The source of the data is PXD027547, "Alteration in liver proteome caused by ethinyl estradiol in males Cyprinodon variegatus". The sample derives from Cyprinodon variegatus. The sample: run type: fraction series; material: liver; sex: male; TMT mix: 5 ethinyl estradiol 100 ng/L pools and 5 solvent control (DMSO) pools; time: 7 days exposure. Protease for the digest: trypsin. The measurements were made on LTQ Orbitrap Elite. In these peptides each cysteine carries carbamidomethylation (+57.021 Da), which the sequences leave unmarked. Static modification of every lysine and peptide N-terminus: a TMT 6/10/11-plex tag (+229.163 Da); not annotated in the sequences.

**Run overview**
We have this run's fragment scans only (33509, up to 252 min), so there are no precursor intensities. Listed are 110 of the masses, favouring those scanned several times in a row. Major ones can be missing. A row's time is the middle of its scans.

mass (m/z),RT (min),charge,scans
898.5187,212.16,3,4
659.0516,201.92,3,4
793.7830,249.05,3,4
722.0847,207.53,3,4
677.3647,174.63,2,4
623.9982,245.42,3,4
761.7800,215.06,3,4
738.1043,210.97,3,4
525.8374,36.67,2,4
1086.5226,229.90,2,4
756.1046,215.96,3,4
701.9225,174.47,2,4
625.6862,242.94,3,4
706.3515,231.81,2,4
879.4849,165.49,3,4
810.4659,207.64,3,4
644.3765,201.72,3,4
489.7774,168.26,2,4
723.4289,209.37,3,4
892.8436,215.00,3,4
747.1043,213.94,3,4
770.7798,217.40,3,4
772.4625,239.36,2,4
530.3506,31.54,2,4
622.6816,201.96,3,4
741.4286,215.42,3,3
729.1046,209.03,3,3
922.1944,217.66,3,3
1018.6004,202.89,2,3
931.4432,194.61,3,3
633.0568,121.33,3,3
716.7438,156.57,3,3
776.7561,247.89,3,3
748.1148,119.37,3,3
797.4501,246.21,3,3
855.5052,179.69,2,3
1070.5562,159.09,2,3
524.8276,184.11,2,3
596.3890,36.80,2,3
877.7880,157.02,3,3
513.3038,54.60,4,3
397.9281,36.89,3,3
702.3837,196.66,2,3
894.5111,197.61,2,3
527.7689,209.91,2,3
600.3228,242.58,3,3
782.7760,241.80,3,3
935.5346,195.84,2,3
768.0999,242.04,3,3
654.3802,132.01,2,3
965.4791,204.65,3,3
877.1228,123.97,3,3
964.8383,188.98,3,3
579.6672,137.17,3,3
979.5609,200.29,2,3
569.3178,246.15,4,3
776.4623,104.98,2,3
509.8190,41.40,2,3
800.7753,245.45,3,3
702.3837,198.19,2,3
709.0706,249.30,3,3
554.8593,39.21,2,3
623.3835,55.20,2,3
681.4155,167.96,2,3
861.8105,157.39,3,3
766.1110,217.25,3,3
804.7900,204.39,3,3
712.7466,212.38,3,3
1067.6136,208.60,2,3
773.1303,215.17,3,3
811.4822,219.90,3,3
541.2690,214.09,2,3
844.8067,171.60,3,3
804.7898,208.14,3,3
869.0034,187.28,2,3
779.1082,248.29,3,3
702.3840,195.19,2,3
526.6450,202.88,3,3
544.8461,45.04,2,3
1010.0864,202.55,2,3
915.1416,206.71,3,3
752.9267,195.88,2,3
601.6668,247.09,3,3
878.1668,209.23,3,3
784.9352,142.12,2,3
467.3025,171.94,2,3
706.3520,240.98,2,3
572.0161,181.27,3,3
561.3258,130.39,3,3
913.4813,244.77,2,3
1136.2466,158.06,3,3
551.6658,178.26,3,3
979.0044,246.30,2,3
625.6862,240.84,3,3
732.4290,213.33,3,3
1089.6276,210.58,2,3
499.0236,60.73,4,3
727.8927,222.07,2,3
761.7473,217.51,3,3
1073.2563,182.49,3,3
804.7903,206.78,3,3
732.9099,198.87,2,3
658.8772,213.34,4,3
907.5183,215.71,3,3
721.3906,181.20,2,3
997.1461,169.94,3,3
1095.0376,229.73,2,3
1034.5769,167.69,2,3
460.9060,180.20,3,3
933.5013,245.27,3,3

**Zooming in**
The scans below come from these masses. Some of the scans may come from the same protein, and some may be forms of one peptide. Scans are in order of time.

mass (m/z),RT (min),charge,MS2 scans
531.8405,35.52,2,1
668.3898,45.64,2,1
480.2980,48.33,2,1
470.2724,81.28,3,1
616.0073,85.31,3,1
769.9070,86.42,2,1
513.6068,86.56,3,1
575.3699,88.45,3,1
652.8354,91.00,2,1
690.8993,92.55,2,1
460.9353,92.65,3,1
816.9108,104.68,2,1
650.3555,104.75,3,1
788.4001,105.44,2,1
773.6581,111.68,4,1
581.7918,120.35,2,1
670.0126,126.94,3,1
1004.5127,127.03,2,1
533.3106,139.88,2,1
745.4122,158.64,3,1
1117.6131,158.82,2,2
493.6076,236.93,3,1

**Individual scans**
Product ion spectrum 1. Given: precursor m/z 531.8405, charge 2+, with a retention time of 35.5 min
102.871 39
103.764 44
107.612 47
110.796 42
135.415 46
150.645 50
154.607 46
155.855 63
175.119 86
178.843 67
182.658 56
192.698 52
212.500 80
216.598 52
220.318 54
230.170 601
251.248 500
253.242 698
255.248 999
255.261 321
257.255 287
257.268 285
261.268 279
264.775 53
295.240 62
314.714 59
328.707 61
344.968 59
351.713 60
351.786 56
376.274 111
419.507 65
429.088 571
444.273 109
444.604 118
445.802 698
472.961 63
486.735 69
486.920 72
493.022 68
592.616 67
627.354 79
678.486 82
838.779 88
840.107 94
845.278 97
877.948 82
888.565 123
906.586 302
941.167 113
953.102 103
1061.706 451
Call: no confident match

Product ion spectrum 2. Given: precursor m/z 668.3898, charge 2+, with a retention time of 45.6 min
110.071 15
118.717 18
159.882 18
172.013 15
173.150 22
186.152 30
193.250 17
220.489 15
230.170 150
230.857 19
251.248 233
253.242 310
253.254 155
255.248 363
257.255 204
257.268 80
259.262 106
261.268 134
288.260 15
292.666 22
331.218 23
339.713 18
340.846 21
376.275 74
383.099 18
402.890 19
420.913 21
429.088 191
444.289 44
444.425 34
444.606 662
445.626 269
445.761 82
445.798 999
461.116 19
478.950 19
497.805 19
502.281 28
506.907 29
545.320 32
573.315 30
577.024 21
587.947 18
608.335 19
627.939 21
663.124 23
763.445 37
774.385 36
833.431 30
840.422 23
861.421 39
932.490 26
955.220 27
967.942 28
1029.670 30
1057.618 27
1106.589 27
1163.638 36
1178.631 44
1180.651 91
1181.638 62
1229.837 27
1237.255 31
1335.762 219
Call: TGGGAGSGSVK, probability 0.60
Protein: Protein phosphatase 1G (A0A3Q2E0E1), if the peptide is right
Marked peaks: p = 1335.762; whole tag = 230.170; y(1) = 376.275; b(9) = 861.421; y(6) = 763.445; b(8) = 774.385; a(5) = 545.320; b(5) = 573.315; a(9) = 833.431; b(4) = 502.281; b(1) = 331.218

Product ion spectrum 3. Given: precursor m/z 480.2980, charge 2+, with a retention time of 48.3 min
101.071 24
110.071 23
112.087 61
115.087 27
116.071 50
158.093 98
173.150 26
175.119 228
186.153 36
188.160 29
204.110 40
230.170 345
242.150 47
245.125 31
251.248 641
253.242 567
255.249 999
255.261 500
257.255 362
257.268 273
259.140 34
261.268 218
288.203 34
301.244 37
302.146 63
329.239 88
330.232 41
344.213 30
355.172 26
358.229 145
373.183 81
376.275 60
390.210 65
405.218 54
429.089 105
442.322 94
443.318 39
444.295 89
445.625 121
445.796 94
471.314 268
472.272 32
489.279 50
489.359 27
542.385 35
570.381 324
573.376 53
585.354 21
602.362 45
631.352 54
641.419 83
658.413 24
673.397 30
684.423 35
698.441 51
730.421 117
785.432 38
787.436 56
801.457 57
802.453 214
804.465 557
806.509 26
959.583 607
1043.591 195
Call: GAIVAGSR, probability 0.99
Protein: Serine--tRNA ligase, cytoplasmic (A0A3Q2ECX2)
Marked peaks: p = 959.583; whole tag = 230.170; b(4) = 570.381; b(3) = 471.314; y(1) = 175.119; b(2) = 358.229; y(1)-NH3 = 158.093; b(5) = 641.419; y(4)-NH3 = 373.183; y(4) = 390.210; y(3)-NH3 = 302.146; Imm-R-NH3 = 112.087; b(6) = 698.441; y(5) = 489.279; y(6) = 602.362; a(2) = 330.232; a(3) = 443.318; a(4) = 542.385; y(2)-NH3 = 245.125; y(7) = 673.397

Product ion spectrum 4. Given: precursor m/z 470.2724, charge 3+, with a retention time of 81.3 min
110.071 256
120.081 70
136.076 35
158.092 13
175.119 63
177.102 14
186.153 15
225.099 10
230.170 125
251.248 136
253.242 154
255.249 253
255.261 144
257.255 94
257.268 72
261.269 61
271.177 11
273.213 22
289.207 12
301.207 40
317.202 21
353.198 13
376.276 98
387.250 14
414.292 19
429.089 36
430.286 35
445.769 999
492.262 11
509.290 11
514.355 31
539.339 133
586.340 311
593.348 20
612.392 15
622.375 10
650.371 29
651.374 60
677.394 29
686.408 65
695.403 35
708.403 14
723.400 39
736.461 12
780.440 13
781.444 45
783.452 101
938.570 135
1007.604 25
Call: AIGDHFYK, probability 0.90
Protein: Protein phosphatase 1G (A0A3Q2E0E1)
Marked peaks: b(4) = 586.340; Imm-H = 110.071; y(2) = 539.339; whole tag = 230.170; y(1) = 376.276; Imm-F = 120.081; y(3) = 686.408; b(1) = 301.207; b(5) = 723.400; Imm-Y = 136.076; a(5) = 695.403; a(1) = 273.213; b(2) = 414.292; b(5)-H2O²⁺ = 353.198

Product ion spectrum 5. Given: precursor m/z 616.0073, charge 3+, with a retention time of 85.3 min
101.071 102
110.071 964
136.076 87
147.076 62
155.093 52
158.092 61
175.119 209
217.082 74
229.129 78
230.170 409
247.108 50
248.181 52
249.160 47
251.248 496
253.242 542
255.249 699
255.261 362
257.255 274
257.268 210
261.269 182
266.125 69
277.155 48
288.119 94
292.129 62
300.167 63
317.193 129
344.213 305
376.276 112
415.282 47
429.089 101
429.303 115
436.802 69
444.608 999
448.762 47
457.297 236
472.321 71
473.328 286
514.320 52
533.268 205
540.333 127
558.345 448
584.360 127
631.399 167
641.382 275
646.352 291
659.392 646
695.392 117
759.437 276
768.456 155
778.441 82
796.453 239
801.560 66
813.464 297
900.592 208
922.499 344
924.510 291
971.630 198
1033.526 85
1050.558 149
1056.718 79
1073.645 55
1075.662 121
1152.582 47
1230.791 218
Call: NLTTHQYLLSEAAR, probability 0.99
Protein: Family with sequence similarity 120 member C (A0A3Q2CRZ1)
Marked peaks: Imm-H = 110.071; b(4) = 659.392; b(3) = 558.345; whole tag = 230.170; y(8) = 922.499; b(1) = 344.213; y(6) = 646.352; b(6) = 924.510; y(7) = 759.437; b(4)-H2O = 641.382; b(5) = 796.453; b(2) = 457.297; y(1) = 175.119; y(5) = 533.268; a(4) = 631.399; a(5) = 768.456; y(9) = 1050.558; y(3) = 317.193; b(3)-H2O = 540.333; a(2) = 429.303; Imm-Q = 101.071; int. SEA = 288.119; Imm-Y = 136.076; y(9)-NH3 = 1033.526; b(5)-H2O = 778.441; y(2)-NH3 = 229.129; int. SE = 217.082; int. HQ = 266.125; y(3)-NH3 = 300.167; int. QY = 292.129; y(1)-NH3 = 158.092; int. YL = 277.155; int. YL-CO = 249.160

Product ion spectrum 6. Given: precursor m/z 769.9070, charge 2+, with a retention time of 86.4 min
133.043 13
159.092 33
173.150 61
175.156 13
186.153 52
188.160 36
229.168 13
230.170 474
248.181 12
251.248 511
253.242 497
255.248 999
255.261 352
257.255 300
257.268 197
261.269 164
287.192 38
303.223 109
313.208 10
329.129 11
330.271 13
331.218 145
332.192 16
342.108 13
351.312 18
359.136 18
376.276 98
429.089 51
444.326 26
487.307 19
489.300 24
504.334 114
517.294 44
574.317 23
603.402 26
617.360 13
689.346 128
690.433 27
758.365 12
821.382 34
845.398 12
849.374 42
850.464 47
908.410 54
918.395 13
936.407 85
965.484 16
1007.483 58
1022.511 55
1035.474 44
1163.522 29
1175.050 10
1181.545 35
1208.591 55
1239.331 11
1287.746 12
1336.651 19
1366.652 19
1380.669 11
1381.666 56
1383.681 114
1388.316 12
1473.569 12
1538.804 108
Call: TWGDCSVQK, probability 0.99
Protein: Serine--tRNA ligase, cytoplasmic (A0A3Q2ECX2)
Marked peaks: whole tag = 230.170; b(1) = 331.218; b(4) = 689.346; y(2) = 504.334; a(1) = 303.223; p = 1538.804; y(1) = 376.276; b(6) = 936.407; a(7) = 1007.483; y(7) = 1022.511; y(8) = 1208.591; a(6) = 908.410; y(5) = 850.464; b(7) = 1035.474; b(2) = 517.294; b(5) = 849.374; a(5) = 821.382; Imm-W = 159.092; y(4) = 690.433; y(3) = 603.402; a(2) = 489.300; b(3) = 574.317; y(2)-NH3 = 487.307; int. WGD = 359.136; y(6) = 965.484; Imm-C(cam) = 133.043; b(6)-H2O = 918.395

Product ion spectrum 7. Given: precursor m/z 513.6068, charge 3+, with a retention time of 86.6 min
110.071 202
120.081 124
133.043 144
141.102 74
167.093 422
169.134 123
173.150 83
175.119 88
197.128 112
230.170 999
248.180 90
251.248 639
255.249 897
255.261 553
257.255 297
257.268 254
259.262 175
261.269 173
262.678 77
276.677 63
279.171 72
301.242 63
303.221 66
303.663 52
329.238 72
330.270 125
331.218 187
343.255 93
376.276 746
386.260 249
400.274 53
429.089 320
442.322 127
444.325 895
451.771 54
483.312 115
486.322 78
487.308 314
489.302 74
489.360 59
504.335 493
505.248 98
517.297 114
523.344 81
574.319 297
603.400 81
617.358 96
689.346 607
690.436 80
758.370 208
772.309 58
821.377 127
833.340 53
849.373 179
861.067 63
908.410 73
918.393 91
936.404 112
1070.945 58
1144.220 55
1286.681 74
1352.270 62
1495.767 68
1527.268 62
Same neutral mass as scan 6, at another charge and at about the same time. The peaks in common include scan 6's b(3), b(4), b(5), b(6), y(1), y(2), y(3) and y(4).
Call: TWGDCSVQK, probability 0.99
Protein: Serine--tRNA ligase, cytoplasmic (A0A3Q2ECX2)
Marked peaks: whole tag = 230.170; y(1) = 376.276; b(4) = 689.346; y(2) = 504.335; y(2)-NH3 = 487.308; b(3) = 574.319; b(1) = 331.218; b(5) = 849.373; Imm-C(cam) = 133.043; a(5) = 821.377; b(2) = 517.297; b(6) = 936.404; b(6)-H2O = 918.393; y(3) = 603.400; y(4) = 690.436; y(2)-H2O = 486.322; a(2) = 489.302; a(6) = 908.410; a(1) = 303.221

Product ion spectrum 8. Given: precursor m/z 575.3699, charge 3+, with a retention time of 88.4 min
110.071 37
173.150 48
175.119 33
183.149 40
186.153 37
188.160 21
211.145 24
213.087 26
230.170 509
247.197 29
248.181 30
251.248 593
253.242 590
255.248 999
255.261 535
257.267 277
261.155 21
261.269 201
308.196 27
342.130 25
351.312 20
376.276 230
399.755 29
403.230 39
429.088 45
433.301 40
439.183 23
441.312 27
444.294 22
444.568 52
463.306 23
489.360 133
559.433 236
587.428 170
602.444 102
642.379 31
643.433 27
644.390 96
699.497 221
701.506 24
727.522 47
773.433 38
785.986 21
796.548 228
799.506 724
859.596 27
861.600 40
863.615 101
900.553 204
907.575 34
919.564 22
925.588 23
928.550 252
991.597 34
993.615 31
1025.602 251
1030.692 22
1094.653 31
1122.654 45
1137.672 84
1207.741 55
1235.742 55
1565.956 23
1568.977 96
Call: KPDEPPLIK, probability 0.99
Protein: Cytochrome P450, family 7, subfamily B, polypeptide 1 (A0A3Q2DRL7)
Marked peaks: b(3) = 799.506; whole tag = 230.170; b(4) = 928.550; b(5) = 1025.602; a(1) = 559.433; y(1) = 376.276; y(5) = 796.548; y(4) = 699.497; a(4) = 900.553; b(1) = 587.428; y(2) = 489.360; y(3) = 602.444; y(8) = 1137.672; a(7) = 1207.741; b(7) = 1235.742; b(6) = 1122.654; y(6)-H2O = 907.575; a(6) = 1094.653; int. PPL = 308.196; int. PDE = 342.130; int. PDEP = 439.183; y(6) = 925.588

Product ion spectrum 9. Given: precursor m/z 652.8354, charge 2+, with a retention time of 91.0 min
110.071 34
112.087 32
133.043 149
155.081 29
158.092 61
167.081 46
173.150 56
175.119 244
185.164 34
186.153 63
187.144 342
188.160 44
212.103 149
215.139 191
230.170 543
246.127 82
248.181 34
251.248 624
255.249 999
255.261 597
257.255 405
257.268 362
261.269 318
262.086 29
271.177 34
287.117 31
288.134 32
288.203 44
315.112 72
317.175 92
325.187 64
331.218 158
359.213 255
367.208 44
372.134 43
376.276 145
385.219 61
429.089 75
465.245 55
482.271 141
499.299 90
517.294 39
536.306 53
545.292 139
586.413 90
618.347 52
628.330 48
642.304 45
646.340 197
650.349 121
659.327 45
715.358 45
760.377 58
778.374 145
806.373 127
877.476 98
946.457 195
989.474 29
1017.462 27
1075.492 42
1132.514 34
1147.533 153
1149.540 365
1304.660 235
Call: EWTCPNLR, probability 0.99
Protein: Family with sequence similarity 120 member C (A0A3Q2CRZ1)
Marked peaks: whole tag = 230.170; b(1) = 359.213; y(1) = 175.119; p = 1304.660; b(3) = 646.340; y(7) = 946.457; a(1) = 331.218; Imm-C(cam) = 133.043; a(4) = 778.374; y(4)-NH3 = 482.271; b(2) = 545.292; b(4) = 806.373; y(4) = 499.299; int. PNL = 325.187; y(1)-NH3 = 158.092; y(3)-NH3 = 385.219; y(6) = 760.377; a(3) = 618.347; b(3)-H2O = 628.330; y(5)-NH3 = 642.304; y(5) = 659.327; y(2) = 288.203; int. CPN = 372.134; a(2) = 517.294; y(2)-NH3 = 271.177; Imm-R-NH3 = 112.087; a(6) = 989.474; b(6) = 1017.462

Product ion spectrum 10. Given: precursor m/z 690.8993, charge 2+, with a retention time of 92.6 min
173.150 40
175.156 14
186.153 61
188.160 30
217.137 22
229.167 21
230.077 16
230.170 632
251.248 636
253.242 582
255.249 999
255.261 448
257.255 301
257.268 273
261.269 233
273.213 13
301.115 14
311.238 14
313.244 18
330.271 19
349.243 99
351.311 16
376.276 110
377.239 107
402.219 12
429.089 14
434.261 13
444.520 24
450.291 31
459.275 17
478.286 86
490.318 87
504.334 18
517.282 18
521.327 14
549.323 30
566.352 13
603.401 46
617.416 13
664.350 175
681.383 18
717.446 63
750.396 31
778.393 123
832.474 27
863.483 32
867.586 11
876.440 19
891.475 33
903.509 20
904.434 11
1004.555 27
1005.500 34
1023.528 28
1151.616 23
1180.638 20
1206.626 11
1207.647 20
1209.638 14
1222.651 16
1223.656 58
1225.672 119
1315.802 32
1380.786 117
Call: FTADNLNK, probability 0.99
Protein: Serine--tRNA ligase, cytoplasmic (A0A3Q2ECX2)
Marked peaks: whole tag = 230.170; b(4) = 664.350; b(5) = 778.393; p = 1380.786; y(1) = 376.276; b(1) = 377.239; a(1) = 349.243; y(2) = 490.318; b(2) = 478.286; y(4) = 717.446; y(3) = 603.401; b(6) = 891.475; a(6) = 863.483; a(5) = 750.396; a(2) = 450.291; b(3) = 549.323; y(7) = 1004.555; y(5) = 832.474; y(6) = 903.509; a(3) = 521.327

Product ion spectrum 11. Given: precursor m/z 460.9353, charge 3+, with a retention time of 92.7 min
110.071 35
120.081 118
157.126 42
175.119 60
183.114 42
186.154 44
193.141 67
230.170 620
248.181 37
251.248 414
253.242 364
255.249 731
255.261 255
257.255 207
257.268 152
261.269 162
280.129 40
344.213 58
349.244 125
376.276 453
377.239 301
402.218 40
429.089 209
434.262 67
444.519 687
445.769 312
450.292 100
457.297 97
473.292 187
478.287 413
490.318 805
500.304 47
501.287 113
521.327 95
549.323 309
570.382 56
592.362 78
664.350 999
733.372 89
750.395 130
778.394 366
The same neutral mass as scan 10, at another charge and at about the same time. Shared peaks include scan 10's b(1), b(2), b(3), b(4), b(5), y(1) and y(2).
Call: FTADNLNK, probability 0.99
Protein: Serine--tRNA ligase, cytoplasmic (A0A3Q2ECX2)
Marked peaks: b(4) = 664.350; y(2) = 490.318; whole tag = 230.170; y(1) = 376.276; b(2) = 478.287; b(5) = 778.394; b(3) = 549.323; b(1) = 377.239; y(2)-NH3 = 473.292; a(5) = 750.395; a(1) = 349.244; Imm-F = 120.081; a(2) = 450.292; a(3) = 521.327

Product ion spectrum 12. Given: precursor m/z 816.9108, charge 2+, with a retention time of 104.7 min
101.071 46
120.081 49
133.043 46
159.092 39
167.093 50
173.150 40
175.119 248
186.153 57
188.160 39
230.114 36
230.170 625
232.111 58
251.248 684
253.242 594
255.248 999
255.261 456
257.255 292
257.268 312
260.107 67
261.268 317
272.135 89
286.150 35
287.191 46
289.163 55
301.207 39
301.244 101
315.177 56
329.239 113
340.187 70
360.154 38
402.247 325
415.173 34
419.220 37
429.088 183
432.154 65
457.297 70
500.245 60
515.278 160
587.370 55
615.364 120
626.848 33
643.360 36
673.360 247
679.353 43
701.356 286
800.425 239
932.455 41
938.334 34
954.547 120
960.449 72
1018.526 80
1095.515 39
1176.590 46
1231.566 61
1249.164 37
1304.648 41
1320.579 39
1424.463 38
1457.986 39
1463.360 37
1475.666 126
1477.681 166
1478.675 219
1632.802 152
Call: GGGGGWVCVGDINR, probability 0.99
Protein: Deoxyribonuclease-2-alpha (A0A3Q2EH83)
Marked peaks: whole tag = 230.170; y(3) = 402.247; b(6) = 701.356; y(1) = 175.119; y(6) = 673.360; b(7) = 800.425; b(5) = 515.278; p = 1632.802; y(2)-NH3 = 272.135; b(8) = 960.449; int. CVGD = 432.154; b(11) = 1231.566; y(4)-NH3 = 500.245; y(2) = 289.163; b(1) = 287.191; Imm-C(cam) = 133.043; y(8) = 932.455; Imm-W = 159.092

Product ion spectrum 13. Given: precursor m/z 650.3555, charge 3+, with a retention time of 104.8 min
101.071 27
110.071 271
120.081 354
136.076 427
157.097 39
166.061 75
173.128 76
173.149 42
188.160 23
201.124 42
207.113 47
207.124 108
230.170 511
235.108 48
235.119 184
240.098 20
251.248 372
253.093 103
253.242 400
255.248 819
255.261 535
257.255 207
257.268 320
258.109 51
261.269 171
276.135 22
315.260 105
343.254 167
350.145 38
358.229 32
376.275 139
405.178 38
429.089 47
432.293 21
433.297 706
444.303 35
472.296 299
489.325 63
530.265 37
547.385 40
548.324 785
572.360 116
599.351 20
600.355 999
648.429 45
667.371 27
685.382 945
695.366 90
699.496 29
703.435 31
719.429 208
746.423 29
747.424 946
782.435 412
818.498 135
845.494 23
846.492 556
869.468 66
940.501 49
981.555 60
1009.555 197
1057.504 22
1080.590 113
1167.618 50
Call: IEQFVYASPHDGK, probability 0.99
Protein: Serine--tRNA ligase, cytoplasmic (A0A3Q2ECX2)
Marked peaks: b(3) = 600.355; b(4) = 747.424; y(4) = 685.382; y(3) = 548.324; y(2) = 433.297; b(5) = 846.492; whole tag = 230.170; Imm-Y = 136.076; y(5) = 782.435; Imm-F = 120.081; b(2) = 472.296; Imm-H = 110.071; a(4) = 719.429; b(6) = 1009.555; int. PH = 235.119; b(1) = 343.254; y(1) = 376.275; a(5) = 818.498; a(3) = 572.360; b(7) = 1080.590; int. PH-CO = 207.124; a(1) = 315.260; int. HD = 253.093; y(6) = 869.468; a(6) = 981.555; int. EQ = 258.109; b(8) = 1167.618; y(7) = 940.501; int. YA = 235.108; int. YA-CO = 207.113; int. PHD = 350.145; int. EQF = 405.178; a(2) = 444.303; Imm-Q = 101.071; y(4)-H2O = 667.371; int. QF = 276.135; int. EQ-H2O = 240.098

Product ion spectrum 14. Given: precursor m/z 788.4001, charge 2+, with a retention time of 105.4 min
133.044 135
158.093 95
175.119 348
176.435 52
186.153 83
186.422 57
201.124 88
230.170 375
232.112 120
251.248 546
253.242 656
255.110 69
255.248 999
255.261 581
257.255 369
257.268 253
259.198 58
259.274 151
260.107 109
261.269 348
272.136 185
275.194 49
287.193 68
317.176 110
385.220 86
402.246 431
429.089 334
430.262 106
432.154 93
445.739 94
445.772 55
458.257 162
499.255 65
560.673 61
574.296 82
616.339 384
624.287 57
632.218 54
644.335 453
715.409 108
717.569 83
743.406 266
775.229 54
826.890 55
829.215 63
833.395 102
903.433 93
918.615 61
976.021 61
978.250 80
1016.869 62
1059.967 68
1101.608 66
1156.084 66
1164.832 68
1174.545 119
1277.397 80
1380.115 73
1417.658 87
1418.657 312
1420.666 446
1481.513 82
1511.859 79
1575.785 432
Relative to scan 12, the neutral mass is about 57.02 Da lighter. Recurring here: scan 12's b(1), y(1) and y(3). Moved by the same mass: that scan's b(5) to 458.257 (b(4) here), b(6) to 644.335 (b(5) here), b(7) to 743.406 (b(6) here), b(8) to 903.433 (b(7) here), b(11) to 1174.545 (b(10) here).
Call: GGGGWVCVGDINR, probability 0.99
Protein: Deoxyribonuclease-2-alpha (A0A3Q2EH83)
Marked peaks: b(5) = 644.335; p = 1575.785; y(3) = 402.246; a(5) = 616.339; whole tag = 230.170; y(1) = 175.119; b(6) = 743.406; y(2)-NH3 = 272.136; b(4) = 458.257; Imm-C(cam) = 133.044; b(10) = 1174.545; a(6) = 715.409; a(4) = 430.262; y(7) = 833.395; y(1)-NH3 = 158.093; int. CVGD = 432.154; b(7) = 903.433; y(3)-NH3 = 385.220; y(5) = 574.296; b(1) = 287.193; a(1) = 259.198

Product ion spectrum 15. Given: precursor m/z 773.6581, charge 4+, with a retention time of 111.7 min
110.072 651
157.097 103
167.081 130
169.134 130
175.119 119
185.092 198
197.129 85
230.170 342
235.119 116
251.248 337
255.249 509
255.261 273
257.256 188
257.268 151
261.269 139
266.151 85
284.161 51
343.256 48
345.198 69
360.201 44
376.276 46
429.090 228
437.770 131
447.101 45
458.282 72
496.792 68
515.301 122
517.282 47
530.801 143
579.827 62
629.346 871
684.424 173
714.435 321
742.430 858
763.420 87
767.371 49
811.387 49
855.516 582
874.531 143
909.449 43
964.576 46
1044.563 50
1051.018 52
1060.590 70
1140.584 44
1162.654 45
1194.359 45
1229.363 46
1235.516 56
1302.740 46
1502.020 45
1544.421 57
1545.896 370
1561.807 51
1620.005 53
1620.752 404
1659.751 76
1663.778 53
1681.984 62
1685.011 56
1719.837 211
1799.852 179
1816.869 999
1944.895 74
Call: DIGNLLHPSVPVSNDEDADNKVER, probability 0.99
Protein: Serine--tRNA ligase, cytoplasmic (A0A3Q2ECX2)
Marked peaks: b(4) = 629.346; b(5) = 742.430; Imm-H = 110.072; b(6) = 855.516; whole tag = 230.170; a(5) = 714.435; y(13) = 1719.837; int. PS = 185.092; y(14)-NH3 = 1799.852; y(5) = 874.531; y(7)²⁺ = 530.801; y(5)²⁺ = 437.770; int. PS-H2O = 167.081; int. VP-CO = 169.134; b(3) = 515.301; y(1) = 175.119; int. HP = 235.119; int. PS-CO = 157.097; int. PSV-H2O = 266.151; int. VP = 197.129; b(2) = 458.282; y(7) = 1060.590; b(1) = 345.198; b(7)²⁺ = 496.792; b(9)-H2O²⁺ = 579.827; int. PSV = 284.161; y(11)²⁺ = 767.371

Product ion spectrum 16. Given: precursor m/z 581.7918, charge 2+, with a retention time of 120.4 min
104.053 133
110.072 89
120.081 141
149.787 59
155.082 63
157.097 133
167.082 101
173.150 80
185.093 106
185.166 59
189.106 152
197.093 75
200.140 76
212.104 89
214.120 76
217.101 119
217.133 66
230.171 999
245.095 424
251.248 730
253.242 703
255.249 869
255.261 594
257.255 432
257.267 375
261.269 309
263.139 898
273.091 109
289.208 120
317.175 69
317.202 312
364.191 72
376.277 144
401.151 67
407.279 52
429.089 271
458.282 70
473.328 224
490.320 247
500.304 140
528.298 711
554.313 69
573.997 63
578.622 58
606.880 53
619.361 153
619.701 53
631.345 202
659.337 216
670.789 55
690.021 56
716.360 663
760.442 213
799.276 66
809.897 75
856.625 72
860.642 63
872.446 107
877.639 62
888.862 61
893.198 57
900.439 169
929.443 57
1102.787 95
Call: SPNMGPSPF, probability 0.98
Protein: Family with sequence similarity 120 member C (A0A3Q2CRZ1)
Marked peaks: whole tag = 230.171; y(2) = 263.139; b(3) = 528.298; b(5) = 716.360; b(1) = 317.202; b(4) = 659.337; a(4) = 631.345; b(7) = 900.439; Imm-F = 120.081; a(3) = 500.304; Imm-M = 104.053; a(1) = 289.208; a(7) = 872.446

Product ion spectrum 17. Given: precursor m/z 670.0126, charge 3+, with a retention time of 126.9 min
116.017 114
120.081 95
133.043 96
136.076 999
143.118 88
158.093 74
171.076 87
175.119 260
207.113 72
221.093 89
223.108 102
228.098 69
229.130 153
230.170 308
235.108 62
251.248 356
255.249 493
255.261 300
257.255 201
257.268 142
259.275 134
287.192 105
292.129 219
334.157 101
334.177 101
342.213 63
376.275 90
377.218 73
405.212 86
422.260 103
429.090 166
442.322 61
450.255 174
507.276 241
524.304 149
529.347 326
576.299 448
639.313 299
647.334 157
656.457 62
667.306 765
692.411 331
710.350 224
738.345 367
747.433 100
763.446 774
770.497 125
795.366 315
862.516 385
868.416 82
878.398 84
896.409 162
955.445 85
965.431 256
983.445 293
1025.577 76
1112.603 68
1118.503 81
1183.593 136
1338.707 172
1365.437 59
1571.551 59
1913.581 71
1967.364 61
Call: GYGCAGTSYVAYGLIAR, probability 0.99
Protein: Glutaryl-CoA dehydrogenase, mitochondrial (A0A3Q2DWH7)
Marked peaks: Imm-Y = 136.076; y(7) = 763.446; b(4) = 667.306; y(8) = 862.516; b(5) = 738.345; y(6) = 692.411; y(5) = 529.347; b(6) = 795.366; whole tag = 230.170; a(4) = 639.313; b(8) = 983.445; y(1) = 175.119; b(8)-H2O = 965.431; b(3) = 507.276; a(5) = 710.350; int. AYG = 292.129; b(2) = 450.255; b(7) = 896.409; y(2)-NH3 = 229.130; b(1) = 287.192; a(2) = 422.260; int. YVA = 334.177; Imm-C(cam) = 133.043; int. YG = 221.093; int. AYGL = 405.212; a(8) = 955.445; b(7)-H2O = 878.398; a(7) = 868.416; y(9) = 1025.577; y(1)-NH3 = 158.093; int. AY-CO = 207.113; y(10) = 1112.603; y(3)-NH3 = 342.213; int. AY = 235.108

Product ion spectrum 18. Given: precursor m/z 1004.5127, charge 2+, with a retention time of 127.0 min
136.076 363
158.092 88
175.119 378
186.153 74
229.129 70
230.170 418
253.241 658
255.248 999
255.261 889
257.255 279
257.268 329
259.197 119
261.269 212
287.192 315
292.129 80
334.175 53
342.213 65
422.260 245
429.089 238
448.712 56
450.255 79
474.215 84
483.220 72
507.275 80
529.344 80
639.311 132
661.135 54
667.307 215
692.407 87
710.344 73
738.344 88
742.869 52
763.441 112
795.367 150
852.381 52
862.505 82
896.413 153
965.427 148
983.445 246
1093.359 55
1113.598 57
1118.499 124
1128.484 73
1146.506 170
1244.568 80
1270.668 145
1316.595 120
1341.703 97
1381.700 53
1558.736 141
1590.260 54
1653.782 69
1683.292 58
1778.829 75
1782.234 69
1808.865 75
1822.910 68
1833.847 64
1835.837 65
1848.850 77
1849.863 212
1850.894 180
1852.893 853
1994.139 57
The same neutral mass as scan 17, at another charge and at about the same time. Shared peaks include that scan's b(6), b(7), b(8), y(1), y(5), y(6), y(7) and y(8).
Call: GYGCAGTSYVAYGLIAR, probability 0.99
Protein: Glutaryl-CoA dehydrogenase, mitochondrial (A0A3Q2DWH7)
Marked peaks: whole tag = 230.170; y(1) = 175.119; Imm-Y = 136.076; b(1) = 287.192; b(8) = 983.445; a(2) = 422.260; b(4) = 667.307; b(9) = 1146.506; b(7) = 896.413; b(6) = 795.367; b(8)-H2O = 965.427; y(12) = 1270.668; a(4) = 639.311; b(11) = 1316.595; a(1) = 259.197; y(7) = 763.441; y(13) = 1341.703; b(5) = 738.344; y(1)-NH3 = 158.092; y(6) = 692.407; y(8) = 862.505; y(5) = 529.344; int. AYG = 292.129; b(3) = 507.275; b(2) = 450.255; b(9)-H2O = 1128.484; a(5) = 710.344; y(2)-NH3 = 229.129; y(3)-NH3 = 342.213; int. YVA = 334.175; y(14)-NH3²⁺ = 742.869

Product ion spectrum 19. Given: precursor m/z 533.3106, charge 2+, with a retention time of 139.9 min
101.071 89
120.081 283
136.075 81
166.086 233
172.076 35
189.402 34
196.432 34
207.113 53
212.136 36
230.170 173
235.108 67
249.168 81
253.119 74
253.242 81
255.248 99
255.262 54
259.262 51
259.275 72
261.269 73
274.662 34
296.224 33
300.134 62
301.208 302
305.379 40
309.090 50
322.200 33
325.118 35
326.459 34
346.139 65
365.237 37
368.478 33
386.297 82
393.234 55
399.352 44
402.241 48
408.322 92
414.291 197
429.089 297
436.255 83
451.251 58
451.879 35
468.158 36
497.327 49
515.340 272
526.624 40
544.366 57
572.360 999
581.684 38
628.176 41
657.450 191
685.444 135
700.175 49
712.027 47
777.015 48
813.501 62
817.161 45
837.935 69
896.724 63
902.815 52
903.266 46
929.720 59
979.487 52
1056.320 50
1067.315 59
Call: AITGLQSF, probability 0.99
Protein: Glutaryl-CoA dehydrogenase, mitochondrial (A0A3Q2DWH7)
Marked peaks: b(4) = 572.360; b(1) = 301.208; Imm-F = 120.081; b(3) = 515.340; y(1) = 166.086; b(2) = 414.291; a(5) = 657.450; whole tag = 230.170; b(5) = 685.444; Imm-Q = 101.071; a(2) = 386.297; y(2) = 253.119; y(2)-H2O = 235.108; b(6) = 813.501; a(4) = 544.366; b(3)-H2O = 497.327

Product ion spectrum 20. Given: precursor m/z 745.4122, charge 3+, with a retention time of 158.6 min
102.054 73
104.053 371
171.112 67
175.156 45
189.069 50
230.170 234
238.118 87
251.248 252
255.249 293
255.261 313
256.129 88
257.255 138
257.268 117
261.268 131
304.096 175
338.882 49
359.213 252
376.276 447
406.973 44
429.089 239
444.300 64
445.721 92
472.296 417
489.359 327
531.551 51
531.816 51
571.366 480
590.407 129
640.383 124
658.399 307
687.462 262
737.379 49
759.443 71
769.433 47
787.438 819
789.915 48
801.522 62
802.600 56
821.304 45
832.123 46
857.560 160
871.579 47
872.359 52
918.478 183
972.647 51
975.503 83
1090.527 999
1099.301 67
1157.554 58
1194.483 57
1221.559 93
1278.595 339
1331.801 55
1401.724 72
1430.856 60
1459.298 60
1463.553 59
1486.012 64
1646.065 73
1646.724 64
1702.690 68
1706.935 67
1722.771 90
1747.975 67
Call: EIVSEMGDMGVLGPTIK, probability 0.99
Protein: Glutaryl-CoA dehydrogenase, mitochondrial (A0A3Q2DWH7)
Marked peaks: b(8) = 1090.527; b(5) = 787.438; b(3) = 571.366; y(1) = 376.276; b(2) = 472.296; Imm-M = 104.053; b(10) = 1278.595; y(2) = 489.359; b(4) = 658.399; y(4) = 687.462; b(1) = 359.213; whole tag = 230.170; b(6) = 918.478; int. MGD = 304.096; y(6) = 857.560; y(3) = 590.407; b(4)-H2O = 640.383; b(9) = 1221.559; int. GPT = 256.129; int. GPT-H2O = 238.118; b(7) = 975.503; Imm-E = 102.054; a(5) = 759.443; int. LG = 171.112; a(2) = 444.300; int. MG = 189.069; b(5)-H2O = 769.433

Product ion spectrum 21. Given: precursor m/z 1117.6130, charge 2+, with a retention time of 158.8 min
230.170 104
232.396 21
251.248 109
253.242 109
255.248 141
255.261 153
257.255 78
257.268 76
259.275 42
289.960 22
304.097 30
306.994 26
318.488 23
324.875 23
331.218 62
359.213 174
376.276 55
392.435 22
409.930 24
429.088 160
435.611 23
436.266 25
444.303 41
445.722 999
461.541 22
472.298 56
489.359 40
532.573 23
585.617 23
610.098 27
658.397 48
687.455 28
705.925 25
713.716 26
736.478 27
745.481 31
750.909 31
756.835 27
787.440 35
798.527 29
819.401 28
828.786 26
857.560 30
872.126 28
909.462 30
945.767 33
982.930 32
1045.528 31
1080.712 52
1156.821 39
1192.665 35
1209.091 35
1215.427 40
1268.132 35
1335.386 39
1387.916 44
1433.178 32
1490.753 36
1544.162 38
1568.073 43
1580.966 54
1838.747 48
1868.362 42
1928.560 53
The same neutral mass as scan 20, in a different charge state and at about the same time. Recurring here: that scan's b(1), b(2), b(4), b(5), y(1), y(2), y(4) and y(6).
Call: EIVSEMGDMGVLGPTIK, probability 0.99
Protein: Glutaryl-CoA dehydrogenase, mitochondrial (A0A3Q2DWH7)
Marked peaks: b(1) = 359.213; whole tag = 230.170; a(1) = 331.218; b(2) = 472.298; y(1) = 376.276; b(4) = 658.397; a(2) = 444.303; y(2) = 489.359; b(12) = 1490.753; b(5) = 787.440; y(6) = 857.560; y(4) = 687.455

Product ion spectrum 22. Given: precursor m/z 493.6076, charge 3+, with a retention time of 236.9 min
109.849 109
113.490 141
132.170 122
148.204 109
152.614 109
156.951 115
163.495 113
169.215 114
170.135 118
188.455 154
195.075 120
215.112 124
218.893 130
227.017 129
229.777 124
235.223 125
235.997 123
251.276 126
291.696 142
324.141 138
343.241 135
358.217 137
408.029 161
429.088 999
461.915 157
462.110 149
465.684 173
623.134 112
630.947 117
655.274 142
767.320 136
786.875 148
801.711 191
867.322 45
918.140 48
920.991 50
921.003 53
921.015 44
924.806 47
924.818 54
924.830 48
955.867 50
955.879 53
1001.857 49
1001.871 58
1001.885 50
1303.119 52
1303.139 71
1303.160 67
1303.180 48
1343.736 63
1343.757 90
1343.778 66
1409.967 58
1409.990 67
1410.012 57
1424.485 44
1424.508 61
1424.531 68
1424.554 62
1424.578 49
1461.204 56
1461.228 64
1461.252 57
Call: no confident match

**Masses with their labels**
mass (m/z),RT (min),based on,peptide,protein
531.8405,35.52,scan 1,unknown,-
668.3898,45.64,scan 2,TGGGAGSGSVK (uncertain),"Protein phosphatase 1G (A0A3Q2E0E1), if the peptide is right"
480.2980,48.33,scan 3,GAIVAGSR,"Serine--tRNA ligase, cytoplasmic (A0A3Q2ECX2)"
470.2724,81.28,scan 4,AIGDHFYK,Protein phosphatase 1G (A0A3Q2E0E1)
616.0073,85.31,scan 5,NLTTHQYLLSEAAR,Family with sequence similarity 120 member C (A0A3Q2CRZ1)
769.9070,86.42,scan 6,TWGDCSVQK,"Serine--tRNA ligase, cytoplasmic (A0A3Q2ECX2)"
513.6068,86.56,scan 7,TWGDCSVQK,"Serine--tRNA ligase, cytoplasmic (A0A3Q2ECX2)"
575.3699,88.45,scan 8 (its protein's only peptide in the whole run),KPDEPPLIK,"Cytochrome P450, family 7, subfamily B, polypeptide 1 (A0A3Q2DRL7) (rests on one peptide)"
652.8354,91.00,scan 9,EWTCPNLR,Family with sequence similarity 120 member C (A0A3Q2CRZ1)
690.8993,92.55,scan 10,FTADNLNK,"Serine--tRNA ligase, cytoplasmic (A0A3Q2ECX2)"
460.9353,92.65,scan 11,FTADNLNK,"Serine--tRNA ligase, cytoplasmic (A0A3Q2ECX2)"
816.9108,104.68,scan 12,GGGGGWVCVGDINR,Deoxyribonuclease-2-alpha (A0A3Q2EH83)
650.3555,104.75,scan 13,IEQFVYASPHDGK,"Serine--tRNA ligase, cytoplasmic (A0A3Q2ECX2)"
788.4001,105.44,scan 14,GGGGWVCVGDINR,Deoxyribonuclease-2-alpha (A0A3Q2EH83)
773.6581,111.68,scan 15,DIGNLLHPSVPVSNDEDADNKVER,"Serine--tRNA ligase, cytoplasmic (A0A3Q2ECX2)"
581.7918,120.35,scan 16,SPNMGPSPF,Family with sequence similarity 120 member C (A0A3Q2CRZ1)
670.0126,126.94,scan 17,GYGCAGTSYVAYGLIAR,"Glutaryl-CoA dehydrogenase, mitochondrial (A0A3Q2DWH7)"
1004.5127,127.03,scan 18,GYGCAGTSYVAYGLIAR,"Glutaryl-CoA dehydrogenase, mitochondrial (A0A3Q2DWH7)"
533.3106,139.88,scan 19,AITGLQSF,"Glutaryl-CoA dehydrogenase, mitochondrial (A0A3Q2DWH7)"
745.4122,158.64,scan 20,EIVSEMGDMGVLGPTIK,"Glutaryl-CoA dehydrogenase, mitochondrial (A0A3Q2DWH7)"
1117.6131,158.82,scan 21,EIVSEMGDMGVLGPTIK,"Glutaryl-CoA dehydrogenase, mitochondrial (A0A3Q2DWH7)"
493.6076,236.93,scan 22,unknown,-

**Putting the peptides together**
- Scans 3, 6, 7, 10, 11, 13 and 15: 5 peptides of Serine--tRNA ligase, cytoplasmic (A0A3Q2ECX2). These scans cover residues 48-55, 134-166, 185-192 and 324-336 of its 512 residues.
- Scans 5, 9 and 16: 3 peptides of Family with sequence similarity 120 member C (A0A3Q2CRZ1). These scans cover residues 225-238, 350-358 and 645-652 of its 1033 residues.
- Scans 12 and 14: 2 peptides of Deoxyribonuclease-2-alpha (A0A3Q2EH83). These scans cover residues 325-338 of its 378 residues.
- Scans 17, 18, 19, 20 and 21: 3 peptides of Glutaryl-CoA dehydrogenase, mitochondrial (A0A3Q2DWH7). These scans cover residues 97-130 and 429-436 of its 440 residues.